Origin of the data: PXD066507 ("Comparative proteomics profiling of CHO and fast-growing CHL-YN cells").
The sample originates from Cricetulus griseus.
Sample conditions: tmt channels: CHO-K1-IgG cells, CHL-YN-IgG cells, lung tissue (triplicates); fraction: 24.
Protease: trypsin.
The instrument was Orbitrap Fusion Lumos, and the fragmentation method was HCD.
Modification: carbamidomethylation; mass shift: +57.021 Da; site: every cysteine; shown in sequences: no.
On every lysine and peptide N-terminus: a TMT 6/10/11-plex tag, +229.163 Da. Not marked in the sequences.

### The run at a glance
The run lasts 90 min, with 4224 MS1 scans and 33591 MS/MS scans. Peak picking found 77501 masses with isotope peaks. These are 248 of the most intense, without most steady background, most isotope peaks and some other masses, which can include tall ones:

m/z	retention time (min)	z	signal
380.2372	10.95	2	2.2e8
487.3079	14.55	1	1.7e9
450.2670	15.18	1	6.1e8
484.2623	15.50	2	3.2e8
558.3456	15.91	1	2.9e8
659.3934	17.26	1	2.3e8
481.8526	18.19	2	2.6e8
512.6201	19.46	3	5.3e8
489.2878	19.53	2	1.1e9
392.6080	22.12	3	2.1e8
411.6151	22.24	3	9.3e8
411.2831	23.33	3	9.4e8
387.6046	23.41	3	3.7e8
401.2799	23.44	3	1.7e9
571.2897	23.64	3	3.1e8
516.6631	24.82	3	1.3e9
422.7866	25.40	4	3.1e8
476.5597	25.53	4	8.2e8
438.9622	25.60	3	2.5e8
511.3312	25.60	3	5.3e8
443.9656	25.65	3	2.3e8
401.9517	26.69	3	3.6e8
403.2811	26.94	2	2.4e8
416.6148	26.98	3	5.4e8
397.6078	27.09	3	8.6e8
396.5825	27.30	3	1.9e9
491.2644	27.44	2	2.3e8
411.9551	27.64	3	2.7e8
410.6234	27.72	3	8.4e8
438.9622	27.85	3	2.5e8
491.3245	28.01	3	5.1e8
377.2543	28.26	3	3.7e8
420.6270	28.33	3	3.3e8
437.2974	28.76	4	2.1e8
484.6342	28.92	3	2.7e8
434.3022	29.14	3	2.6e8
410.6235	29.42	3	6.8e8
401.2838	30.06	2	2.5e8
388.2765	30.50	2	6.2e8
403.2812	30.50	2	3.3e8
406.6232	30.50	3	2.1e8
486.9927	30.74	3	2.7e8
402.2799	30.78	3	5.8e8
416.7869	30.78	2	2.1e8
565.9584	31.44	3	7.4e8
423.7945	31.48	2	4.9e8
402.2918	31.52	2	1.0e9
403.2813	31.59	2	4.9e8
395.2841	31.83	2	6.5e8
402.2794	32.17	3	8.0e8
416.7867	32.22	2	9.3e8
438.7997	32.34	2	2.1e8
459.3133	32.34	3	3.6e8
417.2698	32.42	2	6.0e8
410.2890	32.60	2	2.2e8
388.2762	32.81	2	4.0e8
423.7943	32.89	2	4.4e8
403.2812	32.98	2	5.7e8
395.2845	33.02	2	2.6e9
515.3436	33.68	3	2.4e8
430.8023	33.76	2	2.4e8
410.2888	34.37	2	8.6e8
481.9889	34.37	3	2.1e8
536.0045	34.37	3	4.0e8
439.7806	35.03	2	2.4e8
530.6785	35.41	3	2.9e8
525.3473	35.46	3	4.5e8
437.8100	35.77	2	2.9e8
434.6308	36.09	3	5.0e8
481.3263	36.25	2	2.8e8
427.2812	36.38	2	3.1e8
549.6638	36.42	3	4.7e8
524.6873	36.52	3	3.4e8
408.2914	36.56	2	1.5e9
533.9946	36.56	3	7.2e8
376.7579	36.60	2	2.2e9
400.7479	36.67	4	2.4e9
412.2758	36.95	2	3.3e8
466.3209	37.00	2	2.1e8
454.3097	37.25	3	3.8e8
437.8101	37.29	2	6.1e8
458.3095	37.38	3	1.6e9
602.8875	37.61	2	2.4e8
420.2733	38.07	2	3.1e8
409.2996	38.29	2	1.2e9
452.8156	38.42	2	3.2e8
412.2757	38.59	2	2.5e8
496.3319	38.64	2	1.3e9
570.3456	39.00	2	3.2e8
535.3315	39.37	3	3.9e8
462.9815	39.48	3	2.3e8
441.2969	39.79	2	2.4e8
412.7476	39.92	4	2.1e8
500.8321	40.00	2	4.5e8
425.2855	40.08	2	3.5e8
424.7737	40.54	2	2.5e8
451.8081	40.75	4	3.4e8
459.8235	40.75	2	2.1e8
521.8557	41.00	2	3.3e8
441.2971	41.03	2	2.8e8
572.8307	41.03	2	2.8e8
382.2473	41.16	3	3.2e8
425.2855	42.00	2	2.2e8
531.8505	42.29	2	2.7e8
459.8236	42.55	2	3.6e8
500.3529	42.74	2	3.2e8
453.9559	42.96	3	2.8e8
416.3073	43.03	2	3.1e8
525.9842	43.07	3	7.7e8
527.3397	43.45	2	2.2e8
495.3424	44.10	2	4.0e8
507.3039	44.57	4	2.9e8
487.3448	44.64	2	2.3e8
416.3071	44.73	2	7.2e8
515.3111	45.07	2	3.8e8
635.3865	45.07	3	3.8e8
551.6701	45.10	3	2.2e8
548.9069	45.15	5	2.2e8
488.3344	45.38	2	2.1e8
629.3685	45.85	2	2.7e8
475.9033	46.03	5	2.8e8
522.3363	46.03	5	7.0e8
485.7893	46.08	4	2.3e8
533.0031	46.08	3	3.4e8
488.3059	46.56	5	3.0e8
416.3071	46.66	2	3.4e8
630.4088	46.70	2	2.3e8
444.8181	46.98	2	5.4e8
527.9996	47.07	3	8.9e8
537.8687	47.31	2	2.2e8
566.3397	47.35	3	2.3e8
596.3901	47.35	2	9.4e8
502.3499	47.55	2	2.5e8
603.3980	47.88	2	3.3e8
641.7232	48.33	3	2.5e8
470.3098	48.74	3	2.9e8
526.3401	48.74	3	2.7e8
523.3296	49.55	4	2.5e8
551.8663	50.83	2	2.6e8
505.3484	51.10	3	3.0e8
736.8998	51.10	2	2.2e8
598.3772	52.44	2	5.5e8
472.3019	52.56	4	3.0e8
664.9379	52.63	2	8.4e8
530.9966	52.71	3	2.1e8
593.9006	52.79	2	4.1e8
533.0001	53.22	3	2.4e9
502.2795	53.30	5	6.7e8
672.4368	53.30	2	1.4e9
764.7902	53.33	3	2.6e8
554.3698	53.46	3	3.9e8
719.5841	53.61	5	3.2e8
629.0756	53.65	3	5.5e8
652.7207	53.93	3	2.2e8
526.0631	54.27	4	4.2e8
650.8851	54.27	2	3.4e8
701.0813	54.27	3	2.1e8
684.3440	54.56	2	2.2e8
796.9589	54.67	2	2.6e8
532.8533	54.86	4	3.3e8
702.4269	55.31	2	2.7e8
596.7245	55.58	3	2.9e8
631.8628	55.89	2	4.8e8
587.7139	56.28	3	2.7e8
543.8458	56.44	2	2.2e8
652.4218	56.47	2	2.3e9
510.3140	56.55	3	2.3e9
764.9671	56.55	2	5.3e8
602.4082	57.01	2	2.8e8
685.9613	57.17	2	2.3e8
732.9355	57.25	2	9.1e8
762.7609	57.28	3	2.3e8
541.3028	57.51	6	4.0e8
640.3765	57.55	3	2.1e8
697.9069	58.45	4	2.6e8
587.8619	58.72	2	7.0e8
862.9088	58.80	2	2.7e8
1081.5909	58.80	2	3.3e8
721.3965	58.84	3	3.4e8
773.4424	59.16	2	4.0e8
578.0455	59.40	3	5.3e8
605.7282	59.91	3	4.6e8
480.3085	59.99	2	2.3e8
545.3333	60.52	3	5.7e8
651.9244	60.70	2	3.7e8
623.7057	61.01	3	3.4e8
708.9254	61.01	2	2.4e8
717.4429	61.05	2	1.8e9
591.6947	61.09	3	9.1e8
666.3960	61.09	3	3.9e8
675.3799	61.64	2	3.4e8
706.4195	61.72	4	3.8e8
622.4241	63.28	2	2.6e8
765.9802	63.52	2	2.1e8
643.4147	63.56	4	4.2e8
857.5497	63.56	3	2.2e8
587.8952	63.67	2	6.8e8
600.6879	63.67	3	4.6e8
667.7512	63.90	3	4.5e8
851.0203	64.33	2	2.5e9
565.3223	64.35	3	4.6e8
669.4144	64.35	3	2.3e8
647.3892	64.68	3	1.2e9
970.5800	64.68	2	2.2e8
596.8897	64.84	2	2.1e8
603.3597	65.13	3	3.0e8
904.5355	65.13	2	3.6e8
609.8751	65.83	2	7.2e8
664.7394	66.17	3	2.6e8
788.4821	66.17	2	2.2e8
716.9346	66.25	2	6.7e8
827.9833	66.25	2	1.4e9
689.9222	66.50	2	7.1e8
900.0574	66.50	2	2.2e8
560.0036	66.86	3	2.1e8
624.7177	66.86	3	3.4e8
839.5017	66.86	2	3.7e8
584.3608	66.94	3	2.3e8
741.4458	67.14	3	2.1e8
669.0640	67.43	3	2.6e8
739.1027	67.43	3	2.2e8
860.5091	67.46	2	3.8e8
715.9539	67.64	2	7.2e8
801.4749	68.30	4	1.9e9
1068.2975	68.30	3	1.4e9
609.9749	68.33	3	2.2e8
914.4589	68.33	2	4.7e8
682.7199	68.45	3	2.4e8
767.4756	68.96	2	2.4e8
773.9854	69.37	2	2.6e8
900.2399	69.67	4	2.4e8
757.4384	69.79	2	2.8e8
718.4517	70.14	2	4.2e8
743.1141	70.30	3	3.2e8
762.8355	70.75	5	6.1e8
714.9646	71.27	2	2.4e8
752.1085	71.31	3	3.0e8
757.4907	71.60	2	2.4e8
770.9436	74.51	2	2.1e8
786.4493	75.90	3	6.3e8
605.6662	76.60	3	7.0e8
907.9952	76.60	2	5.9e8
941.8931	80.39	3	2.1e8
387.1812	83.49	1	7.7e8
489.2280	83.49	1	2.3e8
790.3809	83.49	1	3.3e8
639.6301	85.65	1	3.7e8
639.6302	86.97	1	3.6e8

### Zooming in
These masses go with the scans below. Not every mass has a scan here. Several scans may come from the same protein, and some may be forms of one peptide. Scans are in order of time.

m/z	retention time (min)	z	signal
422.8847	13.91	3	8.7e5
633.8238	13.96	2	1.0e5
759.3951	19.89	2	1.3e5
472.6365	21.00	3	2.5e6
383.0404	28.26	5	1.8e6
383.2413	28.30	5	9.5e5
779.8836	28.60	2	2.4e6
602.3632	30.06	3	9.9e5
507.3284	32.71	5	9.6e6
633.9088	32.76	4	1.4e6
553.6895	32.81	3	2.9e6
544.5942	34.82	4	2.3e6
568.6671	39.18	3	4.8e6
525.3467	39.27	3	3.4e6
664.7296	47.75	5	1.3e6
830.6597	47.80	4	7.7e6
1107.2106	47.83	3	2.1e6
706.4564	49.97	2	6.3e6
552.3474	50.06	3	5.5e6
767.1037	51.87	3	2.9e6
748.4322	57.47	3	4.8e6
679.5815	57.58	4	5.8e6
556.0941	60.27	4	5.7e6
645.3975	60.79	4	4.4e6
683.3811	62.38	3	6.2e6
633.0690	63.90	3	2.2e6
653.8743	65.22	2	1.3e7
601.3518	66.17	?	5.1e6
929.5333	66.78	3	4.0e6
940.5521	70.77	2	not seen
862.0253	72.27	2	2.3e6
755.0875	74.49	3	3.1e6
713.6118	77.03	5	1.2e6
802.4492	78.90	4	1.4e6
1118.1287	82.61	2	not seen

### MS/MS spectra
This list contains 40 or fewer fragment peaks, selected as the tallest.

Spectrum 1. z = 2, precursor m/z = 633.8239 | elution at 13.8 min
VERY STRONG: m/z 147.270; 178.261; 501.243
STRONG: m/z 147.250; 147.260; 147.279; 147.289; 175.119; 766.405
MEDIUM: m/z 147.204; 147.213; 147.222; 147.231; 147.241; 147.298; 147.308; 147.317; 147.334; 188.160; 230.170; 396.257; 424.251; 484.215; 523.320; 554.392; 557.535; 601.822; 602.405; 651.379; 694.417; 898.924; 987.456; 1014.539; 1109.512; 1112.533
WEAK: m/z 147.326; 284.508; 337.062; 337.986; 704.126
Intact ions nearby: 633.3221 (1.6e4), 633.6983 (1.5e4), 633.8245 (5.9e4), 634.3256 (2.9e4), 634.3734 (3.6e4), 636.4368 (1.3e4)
Fragment assignments: 175.12 = y1 +R; 501.24 = y4 +PND; 424.25 = b2 +GH; 523.32 = b3 +V; 651.38 = b4 +Q; 766.41 = b5 +D; 484.22 = y4-NH3; 396.26 = a2; 230.17 = cleaved tag
Assignment: GHVQDPNDR, probability 95%
Protein: N-alpha-acetyltransferase 25, NatB auxiliary subunit (Naa25, G3H283)

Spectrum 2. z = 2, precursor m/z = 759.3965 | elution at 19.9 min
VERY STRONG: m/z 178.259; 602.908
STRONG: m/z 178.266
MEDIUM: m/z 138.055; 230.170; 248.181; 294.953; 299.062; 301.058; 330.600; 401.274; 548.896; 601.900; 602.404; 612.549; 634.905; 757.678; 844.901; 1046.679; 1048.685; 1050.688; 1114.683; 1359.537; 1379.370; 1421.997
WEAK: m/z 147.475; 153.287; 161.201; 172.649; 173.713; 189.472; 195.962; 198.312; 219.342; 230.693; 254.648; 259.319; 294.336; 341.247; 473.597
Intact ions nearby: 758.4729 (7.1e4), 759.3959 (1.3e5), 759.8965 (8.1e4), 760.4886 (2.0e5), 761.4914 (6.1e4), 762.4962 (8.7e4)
Fragment assignments: -
Assignment: unknown

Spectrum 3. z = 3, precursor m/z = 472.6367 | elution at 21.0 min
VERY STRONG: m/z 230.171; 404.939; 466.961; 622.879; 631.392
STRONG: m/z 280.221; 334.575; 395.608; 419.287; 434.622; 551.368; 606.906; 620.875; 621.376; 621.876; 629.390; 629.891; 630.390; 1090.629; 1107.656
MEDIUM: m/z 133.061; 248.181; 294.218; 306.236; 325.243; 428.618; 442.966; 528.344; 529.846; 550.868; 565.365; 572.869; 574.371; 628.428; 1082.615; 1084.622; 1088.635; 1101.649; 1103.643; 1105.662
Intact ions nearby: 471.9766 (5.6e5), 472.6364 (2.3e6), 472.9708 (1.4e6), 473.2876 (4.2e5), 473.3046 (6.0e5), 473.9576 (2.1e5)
Fragment assignments: -
Assignment: unidentified

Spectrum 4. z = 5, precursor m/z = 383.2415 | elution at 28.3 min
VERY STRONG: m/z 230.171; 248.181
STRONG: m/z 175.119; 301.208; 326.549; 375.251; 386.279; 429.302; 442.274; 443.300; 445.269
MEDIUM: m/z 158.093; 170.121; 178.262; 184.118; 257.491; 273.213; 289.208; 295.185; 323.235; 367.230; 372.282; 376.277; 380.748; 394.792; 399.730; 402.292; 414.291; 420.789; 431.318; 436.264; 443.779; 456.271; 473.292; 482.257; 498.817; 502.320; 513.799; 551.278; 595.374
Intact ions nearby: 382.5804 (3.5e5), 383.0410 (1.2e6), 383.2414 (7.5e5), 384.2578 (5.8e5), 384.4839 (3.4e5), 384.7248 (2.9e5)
Fragment assignments: 175.12 = y1 +R; 323.24 = y3²⁺ +KI; 380.75 = y4²⁺ +D; 445.27 = y5²⁺ +E; 513.80 = y6²⁺ +H; 301.21 = b1 +A; 414.29 = b2 +L; 386.28 = b3²⁺ +K; 443.30 = b4²⁺ +N; 158.09 = y1-NH3; 436.26 = y5-H2O²⁺; 273.21 = a1; 230.17 = cleaved tag
Assignment: ALKNHEDKIR as its M+1 isotope, probability 99%
Protein: EH domain-containing protein 1 (Ehd1, A0A3L7HW61)

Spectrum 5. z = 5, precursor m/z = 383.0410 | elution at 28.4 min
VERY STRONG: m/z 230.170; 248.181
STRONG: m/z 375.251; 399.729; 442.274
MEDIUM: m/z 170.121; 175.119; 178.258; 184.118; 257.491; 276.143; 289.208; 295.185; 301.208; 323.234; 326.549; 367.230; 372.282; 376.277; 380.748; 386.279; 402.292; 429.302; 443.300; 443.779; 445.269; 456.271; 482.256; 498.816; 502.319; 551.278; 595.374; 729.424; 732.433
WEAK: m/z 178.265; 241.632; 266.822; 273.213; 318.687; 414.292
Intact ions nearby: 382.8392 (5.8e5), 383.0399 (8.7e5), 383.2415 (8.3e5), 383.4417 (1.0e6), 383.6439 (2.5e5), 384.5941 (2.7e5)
Fragment assignments: 175.12 = y1 +R; 323.23 = y3²⁺ +KI; 380.75 = y4²⁺ +D; 445.27 = y5²⁺ +E; 301.21 = b1 +A; 414.29 = b2 +L; 386.28 = b3²⁺ +K; 443.30 = b4²⁺ +N; 273.21 = a1; 230.17 = cleaved tag
Assignment: ALKNHEDKIR, probability 99%
Protein: EH domain-containing protein 1 (Ehd1, A0A3L7HW61)

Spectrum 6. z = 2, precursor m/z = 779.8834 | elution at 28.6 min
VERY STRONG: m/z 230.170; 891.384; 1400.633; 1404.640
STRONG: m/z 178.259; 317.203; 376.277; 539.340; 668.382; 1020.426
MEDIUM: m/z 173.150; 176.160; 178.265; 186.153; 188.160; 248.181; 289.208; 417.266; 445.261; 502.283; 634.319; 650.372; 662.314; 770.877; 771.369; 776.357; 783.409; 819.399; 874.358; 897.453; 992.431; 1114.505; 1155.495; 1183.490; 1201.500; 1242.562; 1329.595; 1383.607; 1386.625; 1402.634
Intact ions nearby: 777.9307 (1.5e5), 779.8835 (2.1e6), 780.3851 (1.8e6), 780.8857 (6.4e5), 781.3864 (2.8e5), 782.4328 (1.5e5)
Fragment assignments: 376.28 = y1 +K; 539.34 = y2 +Y; 668.38 = y3 +E; 783.41 = y4 +D; 897.45 = y5 +N; 1114.51 = y7 +GC; 1242.56 = y8 +Q; 317.20 = b1 +S; 445.26 = b2 +Q; 502.28 = b3 +G; 662.31 = b4 +C; 776.36 = b5 +N; 891.38 = b6 +D; 1020.43 = b7 +E; 1183.49 = b8 +Y; 650.37 = y3-H2O; 874.36 = b6-NH3; 289.21 = a1; 417.27 = a2; 634.32 = a4; 992.43 = a7; 1155.50 = a8; 770.88 = p-H2O²⁺; 771.37 = p-NH3²⁺; 230.17 = cleaved tag
Assignment: SQGCNDEYK, probability 99%
Protein: N-alpha-acetyltransferase 25, NatB auxiliary subunit (Naa25, G3H283)

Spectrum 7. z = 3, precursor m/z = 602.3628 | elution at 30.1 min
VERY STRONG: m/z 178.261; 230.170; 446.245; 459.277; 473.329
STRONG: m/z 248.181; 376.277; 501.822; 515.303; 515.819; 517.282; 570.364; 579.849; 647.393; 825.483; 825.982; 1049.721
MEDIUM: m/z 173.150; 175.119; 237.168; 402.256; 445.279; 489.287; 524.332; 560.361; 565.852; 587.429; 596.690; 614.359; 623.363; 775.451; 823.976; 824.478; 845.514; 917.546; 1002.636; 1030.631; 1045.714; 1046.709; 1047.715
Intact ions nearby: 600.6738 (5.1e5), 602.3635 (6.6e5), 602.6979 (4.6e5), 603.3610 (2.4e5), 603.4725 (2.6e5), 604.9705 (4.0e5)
Fragment assignments: 376.28 = y1 +K; 473.33 = y2 +P; 237.17 = y2²⁺; 560.36 = y3 +S; 647.39 = y4 +S; 775.45 = y5 +Q; 587.43 = b1 +K; 402.26 = b3²⁺ +SE; 917.55 = b5 +GG; 459.28 = b5²⁺; 1030.63 = b6 +I; 515.82 = b6²⁺; 579.85 = b7²⁺ +Q; 623.36 = b8²⁺ +S; 614.36 = b8-H2O²⁺; 1002.64 = a6; 596.69 = p-NH3³⁺; 230.17 = cleaved tag
Assignment: KSEGGIQSSPK, probability 99%
Protein: NADH dehydrogenase [ubiquinone] flavoprotein 3, mitochondrial (Ndufv3, G3HLE5)

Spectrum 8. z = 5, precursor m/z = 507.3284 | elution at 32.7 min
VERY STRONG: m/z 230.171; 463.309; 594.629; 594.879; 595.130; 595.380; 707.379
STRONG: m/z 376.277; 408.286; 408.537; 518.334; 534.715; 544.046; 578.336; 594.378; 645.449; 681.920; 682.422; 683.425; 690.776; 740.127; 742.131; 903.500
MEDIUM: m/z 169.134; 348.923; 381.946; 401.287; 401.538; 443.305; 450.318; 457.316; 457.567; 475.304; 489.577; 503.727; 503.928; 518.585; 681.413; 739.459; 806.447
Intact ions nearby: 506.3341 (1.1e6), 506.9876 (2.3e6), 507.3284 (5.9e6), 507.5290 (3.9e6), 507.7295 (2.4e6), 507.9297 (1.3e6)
Fragment assignments: 376.28 = y1 +K; 463.31 = y2 +S; 578.34 = y3 +D; 707.38 = y4 +E; 806.45 = y5 +V; 903.50 = y6 +P; 681.41 = y8²⁺ +TK; 544.05 = b7³⁺; 690.78 = b11³⁺; 503.73 = p-H2O⁵⁺; 503.93 = p-NH3⁵⁺; 230.17 = cleaved tag
Assignment: KKGAVTKPVEDSK, probability 99%
Protein: NADH dehydrogenase [ubiquinone] flavoprotein 3, mitochondrial (Ndufv3, G3HLE5)

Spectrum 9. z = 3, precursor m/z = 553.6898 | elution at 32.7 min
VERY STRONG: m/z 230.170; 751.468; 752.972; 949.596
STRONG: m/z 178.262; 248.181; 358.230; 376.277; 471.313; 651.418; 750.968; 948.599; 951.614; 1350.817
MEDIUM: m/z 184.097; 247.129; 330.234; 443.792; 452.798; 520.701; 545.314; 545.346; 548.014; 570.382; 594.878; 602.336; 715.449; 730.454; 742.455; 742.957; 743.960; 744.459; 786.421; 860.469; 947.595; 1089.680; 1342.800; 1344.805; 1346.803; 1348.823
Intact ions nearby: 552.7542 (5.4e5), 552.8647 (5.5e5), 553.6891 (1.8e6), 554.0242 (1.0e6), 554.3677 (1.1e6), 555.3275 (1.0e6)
Fragment assignments: 376.28 = y1 +K; 1089.68 = y5; 545.35 = y5²⁺; 594.88 = y6²⁺ +V; 651.42 = y7²⁺ +L; 358.23 = b1 +Q; 471.31 = b2 +L; 570.38 = b3 +V; 330.23 = a1; 548.01 = p-NH3³⁺; 230.17 = cleaved tag
Assignment: QLVNQNKK, probability 99%
Protein: E3 UFM1-protein ligase 1 (Ufl1, A0A8C2LM00)

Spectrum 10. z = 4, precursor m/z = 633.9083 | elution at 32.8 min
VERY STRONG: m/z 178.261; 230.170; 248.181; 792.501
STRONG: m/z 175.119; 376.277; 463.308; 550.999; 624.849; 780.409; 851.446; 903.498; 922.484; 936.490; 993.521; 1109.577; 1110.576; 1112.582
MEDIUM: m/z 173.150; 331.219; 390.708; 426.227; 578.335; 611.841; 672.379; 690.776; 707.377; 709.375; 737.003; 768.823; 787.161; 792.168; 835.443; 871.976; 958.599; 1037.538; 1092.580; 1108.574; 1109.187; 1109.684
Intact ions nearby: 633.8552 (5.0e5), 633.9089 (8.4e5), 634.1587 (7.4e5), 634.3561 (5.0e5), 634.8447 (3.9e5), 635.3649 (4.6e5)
Same neutral mass as scan 8, at another charge and at about the same time. Shared peaks include that scan's b11³⁺, y1, y2, y3, y4 and y6.
Fragment assignments: 376.28 = y1 +K; 463.31 = y2 +S; 578.34 = y3 +D; 707.38 = y4 +E; 903.50 = y6 +PV; 690.78 = b11³⁺; 230.17 = cleaved tag
Assignment: KKGAVTKPVEDSK, probability 90%
Protein: NADH dehydrogenase [ubiquinone] flavoprotein 3, mitochondrial (Ndufv3, G3HLE5)
Apparently also in the isolation window: TTYGGAAAAVR (2+, m/z 633.85): 175.12 = y1; 672.38 = y8; 709.38 = b5; 780.41 = b6; 835.44 = y9; 851.45 = b7; 922.48 = b8; 936.49 = y10; 993.52 = b9

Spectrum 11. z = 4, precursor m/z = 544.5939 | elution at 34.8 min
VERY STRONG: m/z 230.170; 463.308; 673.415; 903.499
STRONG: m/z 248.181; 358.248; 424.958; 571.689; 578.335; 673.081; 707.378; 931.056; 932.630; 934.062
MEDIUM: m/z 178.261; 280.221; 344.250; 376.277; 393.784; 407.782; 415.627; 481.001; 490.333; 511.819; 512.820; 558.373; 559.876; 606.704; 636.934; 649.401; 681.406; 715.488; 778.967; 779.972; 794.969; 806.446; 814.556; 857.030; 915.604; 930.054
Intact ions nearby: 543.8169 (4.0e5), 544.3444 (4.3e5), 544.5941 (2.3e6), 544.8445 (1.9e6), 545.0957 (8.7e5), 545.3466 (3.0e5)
Compared with scan 10, the neutral mass is about 357.26 Da lighter. The peaks in common include scan 10's y1, y2, y3, y4 and y6. Shifted by that mass, divided by the ion's charge: that scan's b11³⁺ to 571.69 (b10³⁺ here).
Fragment assignments: 376.28 = y1 +K; 463.31 = y2 +S; 578.34 = y3 +D; 707.38 = y4 +E; 806.45 = y5 +V; 903.50 = y6 +P; 681.41 = y8²⁺ +TK; 794.97 = y11²⁺ +GAV; 715.49 = b3 +KGA; 358.25 = b3²⁺; 814.56 = b4 +V; 407.78 = b4²⁺; 915.60 = b5 +T; 636.93 = b6²⁺ +K; 424.96 = b6³⁺; 490.33 = b8³⁺ +PV; 857.03 = b10²⁺ +ED; 571.69 = b10³⁺; 230.17 = cleaved tag
Assignment: KGAVTKPVEDSK, probability 99%
Protein: NADH dehydrogenase [ubiquinone] flavoprotein 3, mitochondrial (Ndufv3, G3HLE5)

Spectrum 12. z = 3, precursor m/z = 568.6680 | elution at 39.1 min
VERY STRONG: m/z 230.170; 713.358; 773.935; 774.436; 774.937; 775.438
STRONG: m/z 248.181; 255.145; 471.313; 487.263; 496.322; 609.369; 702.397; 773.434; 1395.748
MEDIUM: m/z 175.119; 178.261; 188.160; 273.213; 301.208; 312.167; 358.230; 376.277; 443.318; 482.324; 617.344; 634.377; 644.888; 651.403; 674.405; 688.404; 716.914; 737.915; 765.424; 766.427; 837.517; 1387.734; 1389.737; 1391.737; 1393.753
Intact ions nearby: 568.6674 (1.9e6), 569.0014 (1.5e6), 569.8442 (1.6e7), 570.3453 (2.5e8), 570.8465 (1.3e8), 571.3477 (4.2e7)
Fragment assignments: 175.12 = y1 +R; 487.26 = y5; 713.36 = y7 +PE; 617.34 = y9²⁺ +YK; 702.40 = y11²⁺ +GL; 301.21 = b1 +A; 358.23 = b2 +G; 471.31 = b3 +L; 634.38 = b4 +Y; 496.32 = b5²⁺ +K; 609.37 = b7²⁺ +PE; 644.89 = b8²⁺ +A; 688.40 = b9²⁺ +S; 716.91 = b10²⁺ +G; 255.15 = y2-NH3; 312.17 = y3-NH3; 273.21 = a1; 443.32 = a3; 230.17 = cleaved tag
Assignment: AGLYKPEASGPR, probability 99%
Protein: NADH dehydrogenase [ubiquinone] flavoprotein 3, mitochondrial (Ndufv3, G3HLE5)

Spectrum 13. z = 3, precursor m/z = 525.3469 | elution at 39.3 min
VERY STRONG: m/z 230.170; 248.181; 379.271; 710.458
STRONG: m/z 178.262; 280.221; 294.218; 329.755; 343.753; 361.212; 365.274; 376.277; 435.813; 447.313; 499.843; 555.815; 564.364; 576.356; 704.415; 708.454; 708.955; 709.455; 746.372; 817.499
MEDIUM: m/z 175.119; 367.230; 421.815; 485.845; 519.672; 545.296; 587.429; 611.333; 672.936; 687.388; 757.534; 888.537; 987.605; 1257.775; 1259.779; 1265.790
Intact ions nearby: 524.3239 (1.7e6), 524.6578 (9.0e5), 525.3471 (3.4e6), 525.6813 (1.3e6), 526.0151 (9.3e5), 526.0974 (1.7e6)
Fragment assignments: 376.28 = y1 +K; 447.31 = y2 +A; 576.36 = y3 +E; 704.42 = y4 +Q; 817.50 = y5 +L; 888.54 = y6 +A; 987.61 = y7 +V; 587.43 = b1 +K; 294.22 = b1²⁺; 343.75 = b2²⁺ +V; 757.53 = b3 +A; 379.27 = b3²⁺; 435.81 = b4²⁺ +L; 499.84 = b5²⁺ +Q; 564.36 = b6²⁺ +E; 687.39 = y4-NH3; 519.67 = p-NH3³⁺; 230.17 = cleaved tag
Assignment: KVALQEAK, probability 99%
Protein: Cyclin L1 (Ccnl1, A0A8C2LAJ3)

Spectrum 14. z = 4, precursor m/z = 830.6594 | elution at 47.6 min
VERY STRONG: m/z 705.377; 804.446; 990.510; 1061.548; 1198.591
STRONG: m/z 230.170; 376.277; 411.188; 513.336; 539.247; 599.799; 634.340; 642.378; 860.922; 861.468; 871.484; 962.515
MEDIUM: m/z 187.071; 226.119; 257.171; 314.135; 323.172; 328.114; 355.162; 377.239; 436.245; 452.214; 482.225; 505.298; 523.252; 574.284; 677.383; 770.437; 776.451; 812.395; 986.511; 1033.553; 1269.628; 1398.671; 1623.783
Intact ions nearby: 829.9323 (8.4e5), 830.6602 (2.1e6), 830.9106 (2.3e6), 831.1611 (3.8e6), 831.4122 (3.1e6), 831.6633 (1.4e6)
Fragment assignments: 376.28 = y1 +K; 513.34 = y2 +H; 257.17 = y2²⁺; 642.38 = y3 +E; 770.44 = y4 +Q; 871.48 = y5 +T; 436.25 = y5²⁺; 986.51 = y6 +D; 1198.59 = y8 +PD; 599.80 = y8²⁺; 1269.63 = y9 +A; 1398.67 = y10 +E; 1623.78 = y12 +PQ; 812.40 = y12²⁺; 860.92 = y13²⁺ +P; 574.28 = y13³⁺; 377.24 = b1 +F; 505.30 = b2 +Q; 634.34 = b3 +E; 705.38 = b4 +A; 804.45 = b5 +V; 861.47 = b6 +G; 990.51 = b7 +E; 1061.55 = b8 +A; 677.38 = a4; 776.45 = a5; 962.52 = a7; 1033.55 = a8; 187.07 = internal-GE; 226.12 = internal-PQ; 314.14 = internal-PTD; 323.17 = internal-PPQ; 328.11 = internal-PDD; 355.16 = internal-PQE; 411.19 = internal-PPTD; 452.21 = internal-PPQE; 482.23 = internal-PPTDA; 523.25 = internal-PPQEA; 539.25 = internal-PPTDAG; 230.17 = cleaved tag
Assignment: FQEAVGEAPPTDAGPPQEAPDDTQEHK, probability 99%
Protein: NADH dehydrogenase [ubiquinone] flavoprotein 3, mitochondrial (Ndufv3, G3HLE5)

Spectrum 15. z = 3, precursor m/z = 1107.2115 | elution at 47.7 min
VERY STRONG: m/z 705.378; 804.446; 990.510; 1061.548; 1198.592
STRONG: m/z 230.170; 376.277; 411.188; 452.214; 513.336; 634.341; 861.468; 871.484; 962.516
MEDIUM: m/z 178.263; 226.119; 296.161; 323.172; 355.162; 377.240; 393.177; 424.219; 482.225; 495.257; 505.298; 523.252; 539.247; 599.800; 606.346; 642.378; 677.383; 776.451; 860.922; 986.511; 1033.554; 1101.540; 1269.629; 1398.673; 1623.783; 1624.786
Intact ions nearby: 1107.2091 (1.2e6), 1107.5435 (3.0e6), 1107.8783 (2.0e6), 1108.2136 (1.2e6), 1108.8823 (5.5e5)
The same neutral mass as scan 14, in a different charge state and at about the same time. The peaks in common include scan 14's y5, y6, y8, y8²⁺, y9, y10, y12 and y13²⁺.
Fragment assignments: 376.28 = y1 +K; 513.34 = y2 +H; 642.38 = y3 +E; 871.48 = y5 +TQ; 986.51 = y6 +D; 1101.54 = y7 +D; 1198.59 = y8 +P; 599.80 = y8²⁺; 1269.63 = y9 +A; 1398.67 = y10 +E; 1623.78 = y12 +PQ; 860.92 = y13²⁺ +P; 377.24 = b1 +F; 505.30 = b2 +Q; 634.34 = b3 +E; 705.38 = b4 +A; 804.45 = b5 +V; 861.47 = b6 +G; 990.51 = b7 +E; 1061.55 = b8 +A; 606.35 = a3; 677.38 = a4; 776.45 = a5; 962.52 = a7; 1033.55 = a8; 226.12 = internal-PQ; 296.16 = internal-PPT; 323.17 = internal-PPQ; 355.16 = internal-PQE; 411.19 = internal-PPTD; 452.21 = internal-PPQE; 482.23 = internal-PPTDA; 523.25 = internal-PPQEA; 539.25 = internal-PPTDAG; 230.17 = cleaved tag; 1624.79 = y12 M+1
Assignment: FQEAVGEAPPTDAGPPQEAPDDTQEHK, probability 99%
Protein: NADH dehydrogenase [ubiquinone] flavoprotein 3, mitochondrial (Ndufv3, G3HLE5)

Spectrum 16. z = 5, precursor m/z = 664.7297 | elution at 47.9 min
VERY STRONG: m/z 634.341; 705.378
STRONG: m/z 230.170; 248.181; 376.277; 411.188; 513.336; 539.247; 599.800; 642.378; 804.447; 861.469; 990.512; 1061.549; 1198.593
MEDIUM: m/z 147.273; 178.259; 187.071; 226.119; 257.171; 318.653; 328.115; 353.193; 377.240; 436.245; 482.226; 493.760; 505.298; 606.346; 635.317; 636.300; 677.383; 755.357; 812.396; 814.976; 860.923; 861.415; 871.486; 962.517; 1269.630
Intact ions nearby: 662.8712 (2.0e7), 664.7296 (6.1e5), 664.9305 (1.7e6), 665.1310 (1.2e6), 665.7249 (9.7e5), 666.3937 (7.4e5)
The same neutral mass as scan 15, at another charge and at about the same time. Recurring here: scan 15's y1, y2, y3, y5, y8, y8²⁺, y9 and y13²⁺.
Fragment assignments: 376.28 = y1 +K; 513.34 = y2 +H; 257.17 = y2²⁺; 642.38 = y3 +E; 871.49 = y5 +TQ; 436.25 = y5²⁺; 493.76 = y6²⁺ +D; 1198.59 = y8 +PD; 599.80 = y8²⁺; 1269.63 = y9 +A; 635.32 = y9²⁺; 812.40 = y12²⁺ +PQE; 860.92 = y13²⁺ +P; 377.24 = b1 +F; 505.30 = b2 +Q; 634.34 = b3 +E; 705.38 = b4 +A; 804.45 = b5 +V; 861.47 = b6 +G; 990.51 = b7 +E; 1061.55 = b8 +A; 755.36 = y11-NH3²⁺; 606.35 = a3; 677.38 = a4; 962.52 = a7; 187.07 = internal-GE; 226.12 = internal-PQ; 328.12 = internal-PDD; 411.19 = internal-PPTD; 482.23 = internal-PPTDA; 539.25 = internal-PPTDAG; 230.17 = cleaved tag
Assignment: FQEAVGEAPPTDAGPPQEAPDDTQEHK, probability 99%
Protein: NADH dehydrogenase [ubiquinone] flavoprotein 3, mitochondrial (Ndufv3, G3HLE5)

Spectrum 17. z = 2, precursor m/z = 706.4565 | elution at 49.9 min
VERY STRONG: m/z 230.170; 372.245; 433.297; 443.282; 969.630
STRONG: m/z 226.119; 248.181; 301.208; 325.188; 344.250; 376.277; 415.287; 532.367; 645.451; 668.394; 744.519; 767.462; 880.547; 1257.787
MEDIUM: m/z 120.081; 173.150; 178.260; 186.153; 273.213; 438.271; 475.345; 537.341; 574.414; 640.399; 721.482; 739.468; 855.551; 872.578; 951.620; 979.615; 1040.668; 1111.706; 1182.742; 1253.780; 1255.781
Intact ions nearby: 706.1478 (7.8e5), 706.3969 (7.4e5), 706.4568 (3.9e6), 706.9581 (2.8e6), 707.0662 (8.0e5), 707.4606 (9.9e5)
Fragment assignments: 376.28 = y1 +K; 433.30 = y2 +G; 532.37 = y3 +V; 645.45 = y4 +L; 744.52 = y5 +V; 872.58 = y6 +Q; 969.63 = y7 +P; 1040.67 = y8 +A; 1111.71 = y9 +A; 301.21 = b1 +A; 372.25 = b2 +A; 443.28 = b3 +A; 668.39 = b5 +PQ; 767.46 = b6 +V; 880.55 = b7 +L; 979.62 = b8 +V; 855.55 = y6-NH3; 273.21 = a1; 344.25 = a2; 415.29 = a3; 640.40 = a5; 739.47 = a6; 951.62 = a8; 226.12 = internal-PQ; 325.19 = internal-PQV; 438.27 = internal-PQVL; 537.34 = internal-PQVLV; 230.17 = cleaved tag
Assignment: AAAPQVLVGK, probability 99%
Protein: NADH dehydrogenase [ubiquinone] flavoprotein 3, mitochondrial (Ndufv3, G3HLE5)

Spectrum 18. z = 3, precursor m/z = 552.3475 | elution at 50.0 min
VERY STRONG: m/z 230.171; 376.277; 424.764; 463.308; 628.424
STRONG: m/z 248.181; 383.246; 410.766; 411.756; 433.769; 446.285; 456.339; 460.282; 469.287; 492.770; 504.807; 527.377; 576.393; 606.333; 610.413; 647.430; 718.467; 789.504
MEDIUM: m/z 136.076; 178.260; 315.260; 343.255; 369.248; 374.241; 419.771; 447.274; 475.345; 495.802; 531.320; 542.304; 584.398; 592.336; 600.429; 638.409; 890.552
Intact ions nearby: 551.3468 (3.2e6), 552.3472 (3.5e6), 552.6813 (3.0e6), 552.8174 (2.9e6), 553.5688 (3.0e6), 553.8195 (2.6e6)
Fragment assignments: 376.28 = y1 +K; 463.31 = y2 +S; 576.39 = y3 +L; 647.43 = y4 +A; 718.47 = y5 +A; 789.50 = y6 +A; 890.55 = y7 +T; 343.26 = b1 +L; 456.34 = b2 +L; 527.38 = b3 +A; 628.42 = b4 +T; 383.25 = b5²⁺ +H; 433.77 = b6²⁺ +T; 469.29 = b7²⁺ +A; 504.81 = b8²⁺ +A; 446.29 = y2-NH3; 610.41 = b4-H2O; 374.24 = b5-H2O²⁺; 424.76 = b6-H2O²⁺; 460.28 = b7-H2O²⁺; 495.80 = b8-H2O²⁺; 531.32 = b9-H2O²⁺; 315.26 = a1; 600.43 = a4; 230.17 = cleaved tag
Assignment: LLATHTAAALSK, probability 99%
Protein: NADH dehydrogenase [ubiquinone] flavoprotein 3, mitochondrial (Ndufv3, G3HLE5)

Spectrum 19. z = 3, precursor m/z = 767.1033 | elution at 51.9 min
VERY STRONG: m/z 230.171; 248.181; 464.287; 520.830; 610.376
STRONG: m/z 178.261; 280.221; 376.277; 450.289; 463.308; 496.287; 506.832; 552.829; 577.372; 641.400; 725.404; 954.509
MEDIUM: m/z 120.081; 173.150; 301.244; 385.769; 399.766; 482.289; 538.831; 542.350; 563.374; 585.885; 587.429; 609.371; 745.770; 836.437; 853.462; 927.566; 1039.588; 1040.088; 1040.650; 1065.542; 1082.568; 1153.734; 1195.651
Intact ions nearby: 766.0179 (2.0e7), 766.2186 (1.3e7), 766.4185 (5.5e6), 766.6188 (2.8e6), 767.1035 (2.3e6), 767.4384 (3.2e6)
Fragment assignments: 376.28 = y1 +K; 463.31 = y2 +S; 610.38 = y3 +F; 725.40 = y4 +D; 853.46 = y5 +Q; 954.51 = y6 +T; 1082.57 = y7 +Q; 1195.65 = y8 +L; 587.43 = b1 +K; 496.29 = b4²⁺ +M(+15.99)QE; 552.83 = b5²⁺ +L; 609.37 = b6²⁺ +L; 836.44 = y5-NH3; 1065.54 = y7-NH3; 927.57 = b4-CH4SO; 1040.65 = b5-CH4SO; 1153.73 = b6-CH4SO; 745.77 = p-CH4SO³⁺; 120.08 = F immonium; 230.17 = cleaved tag
Assignment: KM(+15.99)QELLQTQDFSK, probability 99%
Protein: EH domain-containing protein 1 (Ehd1, A0A3L7HW61)

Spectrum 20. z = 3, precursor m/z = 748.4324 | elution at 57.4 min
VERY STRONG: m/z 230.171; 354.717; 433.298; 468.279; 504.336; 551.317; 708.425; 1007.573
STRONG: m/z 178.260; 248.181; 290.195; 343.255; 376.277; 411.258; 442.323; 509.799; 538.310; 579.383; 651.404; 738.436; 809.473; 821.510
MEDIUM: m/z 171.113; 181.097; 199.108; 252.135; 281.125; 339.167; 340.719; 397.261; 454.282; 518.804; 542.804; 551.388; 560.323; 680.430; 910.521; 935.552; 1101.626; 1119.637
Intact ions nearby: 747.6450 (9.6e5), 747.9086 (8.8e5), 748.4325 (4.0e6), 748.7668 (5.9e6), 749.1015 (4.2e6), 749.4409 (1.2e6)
Fragment assignments: 376.28 = y1 +K; 433.30 = y2 +G; 504.34 = y3 +A; 651.40 = y4 +F; 738.44 = y5 +S; 809.47 = y6 +A; 910.52 = y7 +T; 1007.57 = y8 +P; 343.26 = b1 +I; 442.32 = b2 +V; 579.38 = b3 +H; 290.20 = b3²⁺; 708.43 = b4 +E; 354.72 = b4²⁺; 821.51 = b5 +L; 411.26 = b5²⁺; 935.55 = b6 +N; 468.28 = b6²⁺; 518.80 = b7²⁺ +T; 509.80 = b7-H2O²⁺; 1119.64 = b8-H2O; 560.32 = b8-H2O²⁺; 551.39 = a3; 680.43 = a4; 171.11 = internal-PT-CO; 181.10 = internal-PT-H2O; 199.11 = internal-PT; 230.17 = cleaved tag
Assignment: IVHELNTTVPTASFAGK, probability 99%
Protein: Protein MIX23 (Mix23, G3HAJ9)

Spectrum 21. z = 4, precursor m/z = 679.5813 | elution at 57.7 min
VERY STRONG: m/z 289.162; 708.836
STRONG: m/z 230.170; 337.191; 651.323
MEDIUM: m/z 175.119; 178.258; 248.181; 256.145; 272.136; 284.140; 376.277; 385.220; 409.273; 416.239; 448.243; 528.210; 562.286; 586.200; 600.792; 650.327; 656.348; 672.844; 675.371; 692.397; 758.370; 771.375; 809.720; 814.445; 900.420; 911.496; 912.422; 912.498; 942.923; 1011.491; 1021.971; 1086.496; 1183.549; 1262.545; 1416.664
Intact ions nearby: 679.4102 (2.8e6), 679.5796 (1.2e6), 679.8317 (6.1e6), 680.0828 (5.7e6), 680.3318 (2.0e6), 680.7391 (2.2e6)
Fragment assignments: 175.12 = y1 +R; 289.16 = y2 +N; 337.19 = y5²⁺ +LRD; 600.79 = y9²⁺; 650.33 = y10²⁺ +V; 942.92 = y15²⁺; 448.24 = b2 +SM; 562.29 = b3 +N; 675.37 = b4 +L; 416.24 = b5²⁺ +R; 651.32 = b9²⁺; 1416.66 = b10 +D; 708.84 = b10²⁺; 758.37 = b11²⁺ +V; 1021.97 = b15²⁺; 771.38 = b17³⁺ +LR; 809.72 = b18³⁺ +D; 272.14 = y2-NH3; 656.35 = y5-NH3; 900.42 = y7-NH3; 1086.50 = y8-NH3; 1183.55 = y9-NH3; 814.45 = b5-NH3; 911.50 = b6-NH3; 256.15 = internal-PW-CO; 284.14 = internal-PW; 385.22 = internal-DLR; 528.21 = internal-PWED; 586.20 = internal-PEEDD; 230.17 = cleaved tag; 912.50 = b6-NH3 M+1
Assignment: SMNLRPEEDDVPWEDLRDNR, probability 99%
Protein: N-alpha-acetyltransferase 25, NatB auxiliary subunit (Naa25, G3H283)

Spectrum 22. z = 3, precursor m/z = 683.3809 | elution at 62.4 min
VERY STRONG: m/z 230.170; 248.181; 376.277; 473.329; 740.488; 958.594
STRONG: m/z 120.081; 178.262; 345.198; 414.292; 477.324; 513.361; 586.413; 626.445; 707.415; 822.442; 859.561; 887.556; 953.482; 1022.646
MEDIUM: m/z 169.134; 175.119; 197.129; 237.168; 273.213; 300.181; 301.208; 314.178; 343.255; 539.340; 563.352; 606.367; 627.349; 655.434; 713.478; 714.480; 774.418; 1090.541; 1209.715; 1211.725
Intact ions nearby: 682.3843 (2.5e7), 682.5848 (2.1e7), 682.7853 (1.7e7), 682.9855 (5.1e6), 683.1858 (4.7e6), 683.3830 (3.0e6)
Fragment assignments: 376.28 = y1 +K; 477.32 = y2 +T; 606.37 = y3 +E; 707.42 = y4 +T; 822.44 = y5 +D; 953.48 = y6 +M; 1090.54 = y7 +H; 301.21 = b1 +A; 414.29 = b2 +L; 513.36 = b3 +V; 626.45 = b4 +L; 740.49 = b6 +GG; 887.56 = b7 +F; 958.59 = b8 +A; 273.21 = a1; 859.56 = a7; 120.08 = F immonium; 230.17 = cleaved tag
Assignment: ALVLGGFAHMDTETK, probability 99%
Protein: Exportin-4 (Xpo4, G3H8I5)

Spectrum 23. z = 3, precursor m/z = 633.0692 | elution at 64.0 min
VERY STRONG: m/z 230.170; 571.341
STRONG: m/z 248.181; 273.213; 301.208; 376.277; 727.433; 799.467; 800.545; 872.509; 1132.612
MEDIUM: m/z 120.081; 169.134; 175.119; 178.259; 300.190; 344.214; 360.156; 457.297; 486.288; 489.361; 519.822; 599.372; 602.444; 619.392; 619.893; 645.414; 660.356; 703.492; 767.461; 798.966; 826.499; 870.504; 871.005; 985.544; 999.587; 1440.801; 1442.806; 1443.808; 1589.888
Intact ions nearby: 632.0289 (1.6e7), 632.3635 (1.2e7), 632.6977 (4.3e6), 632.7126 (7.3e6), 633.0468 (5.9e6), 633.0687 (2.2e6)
Fragment assignments: 376.28 = y1 +K; 489.36 = y2 +L; 602.44 = y3 +L; 703.49 = y4 +T; 800.55 = y5 +P; 486.29 = b2 +QQ; 599.37 = b3 +L; 727.43 = b4 +Q; 826.50 = b5 +V; 230.17 = cleaved tag
Assignment: QQLQVTAVPTLLK, probability 99%
Protein: Thioredoxin domain-containing protein 17 (I79_013736, G3HSA7)

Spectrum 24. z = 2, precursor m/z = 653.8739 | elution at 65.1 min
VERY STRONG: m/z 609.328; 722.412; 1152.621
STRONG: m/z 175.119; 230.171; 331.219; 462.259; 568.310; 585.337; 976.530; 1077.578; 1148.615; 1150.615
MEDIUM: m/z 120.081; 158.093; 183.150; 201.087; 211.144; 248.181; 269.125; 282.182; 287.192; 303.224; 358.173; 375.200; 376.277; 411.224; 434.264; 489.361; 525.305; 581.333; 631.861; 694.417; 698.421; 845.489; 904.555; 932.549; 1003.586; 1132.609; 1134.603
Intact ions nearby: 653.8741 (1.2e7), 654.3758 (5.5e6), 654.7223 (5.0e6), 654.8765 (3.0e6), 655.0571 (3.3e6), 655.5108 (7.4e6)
Fragment assignments: 175.12 = y1 +R; 375.20 = y3 +AE; 585.34 = y5 +PL; 698.42 = y6 +L; 845.49 = y7 +F; 976.53 = y8 +M; 331.22 = b1 +T; 462.26 = b2 +M; 609.33 = b3 +F; 722.41 = b4 +L; 932.55 = b6 +PL; 1003.59 = b7 +A; 158.09 = y1-NH3; 358.17 = y3-NH3; 568.31 = y5-NH3; 303.22 = a1; 434.26 = a2; 581.33 = a3; 694.42 = a4; 904.56 = a6; 183.15 = internal-LP-CO; 201.09 = internal-AE; 211.14 = internal-LP; 282.18 = internal-PLA; 411.22 = internal-PLAE; 120.08 = F immonium; 230.17 = cleaved tag
Assignment: TMFLPLAER, probability 99%
Protein: N-alpha-acetyltransferase 25, NatB auxiliary subunit (Naa25, G3H283)

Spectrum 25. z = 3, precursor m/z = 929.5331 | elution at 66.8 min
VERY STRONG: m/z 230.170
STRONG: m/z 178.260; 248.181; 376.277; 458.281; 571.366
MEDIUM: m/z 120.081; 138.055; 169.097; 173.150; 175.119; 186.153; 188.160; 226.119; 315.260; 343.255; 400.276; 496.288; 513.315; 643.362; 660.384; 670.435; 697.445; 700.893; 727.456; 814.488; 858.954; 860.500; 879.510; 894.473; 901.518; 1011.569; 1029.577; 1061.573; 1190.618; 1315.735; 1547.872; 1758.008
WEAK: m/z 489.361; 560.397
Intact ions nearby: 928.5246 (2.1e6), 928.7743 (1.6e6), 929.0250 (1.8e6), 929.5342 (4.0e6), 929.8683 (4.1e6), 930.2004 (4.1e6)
Fragment assignments: 175.12 = y1 +R; 513.32 = y5; 660.38 = y6 +F; 860.50 = y8 +SL; 1061.57 = y10 +SN; 1190.62 = y11 +E; 1547.87 = y12 +K; 1758.01 = y14 +PI; 879.51 = y14²⁺; 343.26 = b1 +L; 458.28 = b2 +D; 571.37 = b3 +L; 670.44 = b4 +V; 727.46 = b5 +G; 814.49 = b6 +S; 901.52 = b7 +S; 1029.58 = b8 +Q; 496.29 = y5-NH3; 643.36 = y6-NH3; 1011.57 = b8-H2O; 315.26 = a1; 169.10 = internal-PA; 226.12 = internal-QP; 697.45 = internal-PIKE; 120.08 = F immonium; 230.17 = cleaved tag
Assignment: LDLVGSSQPIKESNSLFPAGIR, probability 99%
Protein: Ubiquitin carboxyl-terminal hydrolase 24 (Usp24, A0A9J7GRV1)

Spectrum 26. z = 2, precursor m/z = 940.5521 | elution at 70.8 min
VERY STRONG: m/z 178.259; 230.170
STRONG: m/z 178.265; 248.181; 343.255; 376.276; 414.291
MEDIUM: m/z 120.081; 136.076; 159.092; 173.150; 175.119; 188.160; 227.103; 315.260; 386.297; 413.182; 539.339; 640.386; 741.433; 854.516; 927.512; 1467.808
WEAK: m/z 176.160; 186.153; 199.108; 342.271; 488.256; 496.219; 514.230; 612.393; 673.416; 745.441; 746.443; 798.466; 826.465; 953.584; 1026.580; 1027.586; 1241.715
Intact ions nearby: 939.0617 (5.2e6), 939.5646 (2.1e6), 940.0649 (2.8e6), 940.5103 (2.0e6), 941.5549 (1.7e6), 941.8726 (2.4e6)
Fragment assignments: 376.28 = y1 +K; 539.34 = y2 +Y; 741.43 = y4 +TT; 854.52 = y5 +I; 953.58 = y6 +V; 343.26 = b1 +L; 414.29 = b2 +A; 640.39 = b4 +PE; 826.47 = b5 +W; 927.51 = b6 +T; 1026.58 = b7 +V; 315.26 = a1; 386.30 = a2; 612.39 = a4; 798.47 = a5; 413.18 = internal-PEW; 514.23 = internal-PEWT; 136.08 = Y immonium; 159.09 = W immonium; 230.17 = cleaved tag; 1027.59 = b7 M+1
Assignment: LAPEWTVITTYK, probability 99%
Protein: NADH dehydrogenase [ubiquinone] flavoprotein 3, mitochondrial (Ndufv3, G3HLE5)

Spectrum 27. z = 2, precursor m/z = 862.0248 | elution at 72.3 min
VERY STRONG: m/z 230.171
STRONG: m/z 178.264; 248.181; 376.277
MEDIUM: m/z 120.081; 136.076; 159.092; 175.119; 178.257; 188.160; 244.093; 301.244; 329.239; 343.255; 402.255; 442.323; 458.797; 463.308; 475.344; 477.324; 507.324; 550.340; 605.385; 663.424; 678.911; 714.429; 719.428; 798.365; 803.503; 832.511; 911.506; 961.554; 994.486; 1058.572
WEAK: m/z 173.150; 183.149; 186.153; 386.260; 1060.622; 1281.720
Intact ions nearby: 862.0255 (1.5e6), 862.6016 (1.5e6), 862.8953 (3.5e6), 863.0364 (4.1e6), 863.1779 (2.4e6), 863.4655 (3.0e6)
Fragment assignments: 376.28 = y1 +K; 463.31 = y2 +S; 550.34 = y3 +S; 663.42 = y4 +L; 1281.72 = y9; 329.24 = b1 +V; 442.32 = b2 +L; 605.39 = b3 +Y; 719.43 = b4 +N; 832.51 = b5 +L; 961.55 = b6 +E; 1060.62 = b7 +V; 301.24 = a1; 136.08 = Y immonium; 230.17 = cleaved tag
Assignment: VLYNLEVLSSK, probability 99%
Protein: Ubiquitin carboxyl-terminal hydrolase 24 (Usp24, A0A9J7GRV1)

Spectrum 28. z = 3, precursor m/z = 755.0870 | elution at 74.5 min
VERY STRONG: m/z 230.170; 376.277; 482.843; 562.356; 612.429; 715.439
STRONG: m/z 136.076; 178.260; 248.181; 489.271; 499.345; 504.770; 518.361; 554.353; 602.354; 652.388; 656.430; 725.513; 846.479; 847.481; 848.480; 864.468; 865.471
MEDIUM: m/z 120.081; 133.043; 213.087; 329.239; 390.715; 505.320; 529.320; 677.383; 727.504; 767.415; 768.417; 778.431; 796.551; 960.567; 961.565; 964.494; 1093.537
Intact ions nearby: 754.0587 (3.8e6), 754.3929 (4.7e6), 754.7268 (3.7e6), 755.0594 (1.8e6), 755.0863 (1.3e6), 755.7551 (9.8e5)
Fragment assignments: -
Assignment: no peptide assigned
Several fragments fit a peptide of similar m/z: MQLIMLCYNPDFEK (3+, m/z 754.06): 376.28 = y1; 489.27 = b2; 505.32 = y2; 602.35 = b3; 652.39 = y3; 715.44 = b4; 767.42 = y4; 846.48 = b5; 864.47 = y5

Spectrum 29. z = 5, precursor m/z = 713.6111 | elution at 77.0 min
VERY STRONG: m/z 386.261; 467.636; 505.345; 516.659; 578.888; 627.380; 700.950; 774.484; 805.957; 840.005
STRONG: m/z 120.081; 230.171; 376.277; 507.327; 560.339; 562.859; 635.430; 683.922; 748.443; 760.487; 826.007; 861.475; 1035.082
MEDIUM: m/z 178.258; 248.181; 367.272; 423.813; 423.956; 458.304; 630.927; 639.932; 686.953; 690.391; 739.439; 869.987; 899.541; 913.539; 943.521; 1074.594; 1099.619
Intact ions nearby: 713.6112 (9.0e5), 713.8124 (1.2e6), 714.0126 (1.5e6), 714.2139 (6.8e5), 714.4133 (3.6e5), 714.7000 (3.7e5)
Fragment assignments: 376.28 = y1 +K; 367.27 = y2²⁺ +K; 423.81 = y3²⁺ +L; 505.35 = y4²⁺ +Y; 562.86 = y5²⁺ +D; 627.38 = y6²⁺ +E; 683.92 = y7²⁺ +I; 748.44 = y8²⁺ +E; 805.96 = y9²⁺ +D; 869.99 = y10²⁺ +Q; 943.52 = y11²⁺ +F; 578.89 = b4²⁺; 386.26 = b4³⁺; 635.43 = b5²⁺ +I; 423.96 = b5³⁺; 700.95 = b6²⁺ +M; 467.64 = b6³⁺; 774.48 = b7²⁺ +F; 516.66 = b7³⁺; 840.01 = b8²⁺ +M; 560.34 = b8³⁺; 913.54 = b9²⁺ +F; 1035.08 = b11²⁺ +QD; 690.39 = b11³⁺; 739.44 = y8-H2O²⁺; 861.48 = y10-NH3²⁺; 120.08 = F immonium; 230.17 = cleaved tag
Assignment: KKPDIMFMFQDEIEDYLKK, probability 99%
Protein: E3 UFM1-protein ligase 1 (Ufl1, A0A8C2LM00)

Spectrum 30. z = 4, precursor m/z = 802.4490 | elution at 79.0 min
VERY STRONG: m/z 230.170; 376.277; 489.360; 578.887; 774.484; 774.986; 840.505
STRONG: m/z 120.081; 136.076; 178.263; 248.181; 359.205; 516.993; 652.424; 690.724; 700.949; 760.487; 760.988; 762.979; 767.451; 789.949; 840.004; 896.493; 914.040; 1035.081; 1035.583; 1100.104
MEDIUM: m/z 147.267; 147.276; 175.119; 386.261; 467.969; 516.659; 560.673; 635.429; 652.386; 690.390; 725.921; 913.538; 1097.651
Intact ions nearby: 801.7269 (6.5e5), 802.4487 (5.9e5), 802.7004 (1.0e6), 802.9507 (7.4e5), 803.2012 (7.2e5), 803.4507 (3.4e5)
Compared with scan 29, the neutral mass is about 357.25 Da lighter. Shared peaks include scan 29's b6²⁺, b7²⁺, b7³⁺, b8²⁺, b9²⁺, b11²⁺, b11³⁺ and y1.
Fragment assignments: 376.28 = y1 +K; 489.36 = y2 +L; 652.42 = y3 +Y; 767.45 = y4 +D; 896.49 = y5 +E; 578.89 = b4²⁺; 386.26 = b4³⁺; 635.43 = b5²⁺ +I; 700.95 = b6²⁺ +M; 774.48 = b7²⁺ +F; 516.66 = b7³⁺; 840.00 = b8²⁺ +M; 913.54 = b9²⁺ +F; 1035.08 = b11²⁺ +QD; 690.39 = b11³⁺; 120.08 = F immonium; 136.08 = Y immonium; 230.17 = cleaved tag; 516.99 = b7³⁺ M+1; 690.72 = b11³⁺ M+1; 774.99 = b7²⁺ M+1; 840.51 = b8²⁺ M+1; 914.04 = b9²⁺ M+1; 1035.58 = b11²⁺ M+1
Assignment: KKPDIMFMFQDEIEDYLK, probability 99%
Protein: E3 UFM1-protein ligase 1 (Ufl1, A0A8C2LM00)

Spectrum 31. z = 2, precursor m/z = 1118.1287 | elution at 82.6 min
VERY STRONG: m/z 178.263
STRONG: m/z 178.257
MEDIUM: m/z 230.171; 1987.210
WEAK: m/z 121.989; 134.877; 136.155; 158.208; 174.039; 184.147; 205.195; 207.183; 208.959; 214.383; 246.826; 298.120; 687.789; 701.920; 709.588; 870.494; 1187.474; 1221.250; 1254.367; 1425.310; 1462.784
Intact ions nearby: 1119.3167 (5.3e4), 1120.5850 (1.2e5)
Fragment assignments: -
Assignment: no peptide assigned

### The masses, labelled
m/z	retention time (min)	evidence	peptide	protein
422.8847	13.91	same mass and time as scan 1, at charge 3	GHVQDPNDR	Naa25
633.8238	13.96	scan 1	GHVQDPNDR	Naa25
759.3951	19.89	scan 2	no label	-
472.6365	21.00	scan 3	no label	-
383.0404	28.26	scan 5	ALKNHEDKIR	Ehd1
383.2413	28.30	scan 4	ALKNHEDKIR as its M+1 isotope	Ehd1
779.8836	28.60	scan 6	SQGCNDEYK	Naa25
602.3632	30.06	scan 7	KSEGGIQSSPK	Ndufv3
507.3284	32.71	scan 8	KKGAVTKPVEDSK	Ndufv3
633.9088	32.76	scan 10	KKGAVTKPVEDSK	Ndufv3
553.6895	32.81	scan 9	QLVNQNKK	Ufl1
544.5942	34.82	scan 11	KGAVTKPVEDSK	Ndufv3
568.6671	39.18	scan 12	AGLYKPEASGPR	Ndufv3
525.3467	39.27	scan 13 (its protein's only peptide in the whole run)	KVALQEAK	Ccnl1 (rests on one peptide)
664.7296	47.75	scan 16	FQEAVGEAPPTDAGPPQEAPDDTQEHK	Ndufv3
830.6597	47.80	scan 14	FQEAVGEAPPTDAGPPQEAPDDTQEHK	Ndufv3
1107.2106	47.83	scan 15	FQEAVGEAPPTDAGPPQEAPDDTQEHK	Ndufv3
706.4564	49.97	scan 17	AAAPQVLVGK	Ndufv3
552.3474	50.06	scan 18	LLATHTAAALSK	Ndufv3
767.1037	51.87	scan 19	KM(+15.99)QELLQTQDFSK	Ehd1
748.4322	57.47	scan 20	IVHELNTTVPTASFAGK	Mix23
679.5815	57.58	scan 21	SMNLRPEEDDVPWEDLRDNR	Naa25
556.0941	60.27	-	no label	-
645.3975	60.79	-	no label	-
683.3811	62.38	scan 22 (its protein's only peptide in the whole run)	ALVLGGFAHMDTETK	Xpo4 (rests on one peptide)
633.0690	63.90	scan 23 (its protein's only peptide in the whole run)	QQLQVTAVPTLLK	Thioredoxin domain-containing protein 17 (G3HSA7) (rests on one peptide)
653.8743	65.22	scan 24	TMFLPLAER	Naa25
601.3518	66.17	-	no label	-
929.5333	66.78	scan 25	LDLVGSSQPIKESNSLFPAGIR	Usp24
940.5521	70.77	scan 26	LAPEWTVITTYK	Ndufv3
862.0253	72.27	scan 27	VLYNLEVLSSK	Usp24
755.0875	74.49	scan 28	no label	-
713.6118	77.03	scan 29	KKPDIMFMFQDEIEDYLKK	Ufl1
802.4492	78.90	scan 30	KKPDIMFMFQDEIEDYLK	Ufl1
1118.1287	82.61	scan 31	no label	-

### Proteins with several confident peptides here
- Scans 1, 6, 21 and 24: 4 peptides of N-alpha-acetyltransferase 25, NatB auxiliary subunit (Naa25, G3H283). These scans cover residues 5-13, 171-179, 336-344 and 637-656 of its 972 residues.
- Scans 4, 5 and 19: 2 peptides of EH domain-containing protein 1 (Ehd1, A0A3L7HW61). These scans cover residues 206-215 and 358-370 of its 534 residues.
- Scans 7, 8, 10, 11, 12, 14, 15, 16, 17, 18 and 26: 8 peptides of NADH dehydrogenase [ubiquinone] flavoprotein 3, mitochondrial (Ndufv3, G3HLE5). These scans cover residues 40-50, 66-77, 184-195, 227-239, 338-347 and 398-436 of its 472 residues.
- Scans 9, 29 and 30: 3 peptides of E3 UFM1-protein ligase 1 (Ufl1, A0A8C2LM00). These scans cover residues 470-488 and 737-744 of its 793 residues.
- Scans 25 and 27: 2 peptides of Ubiquitin carboxyl-terminal hydrolase 24 (Usp24, A0A9J7GRV1). These scans cover residues 1171-1181 and 1343-1364 of its 2628 residues.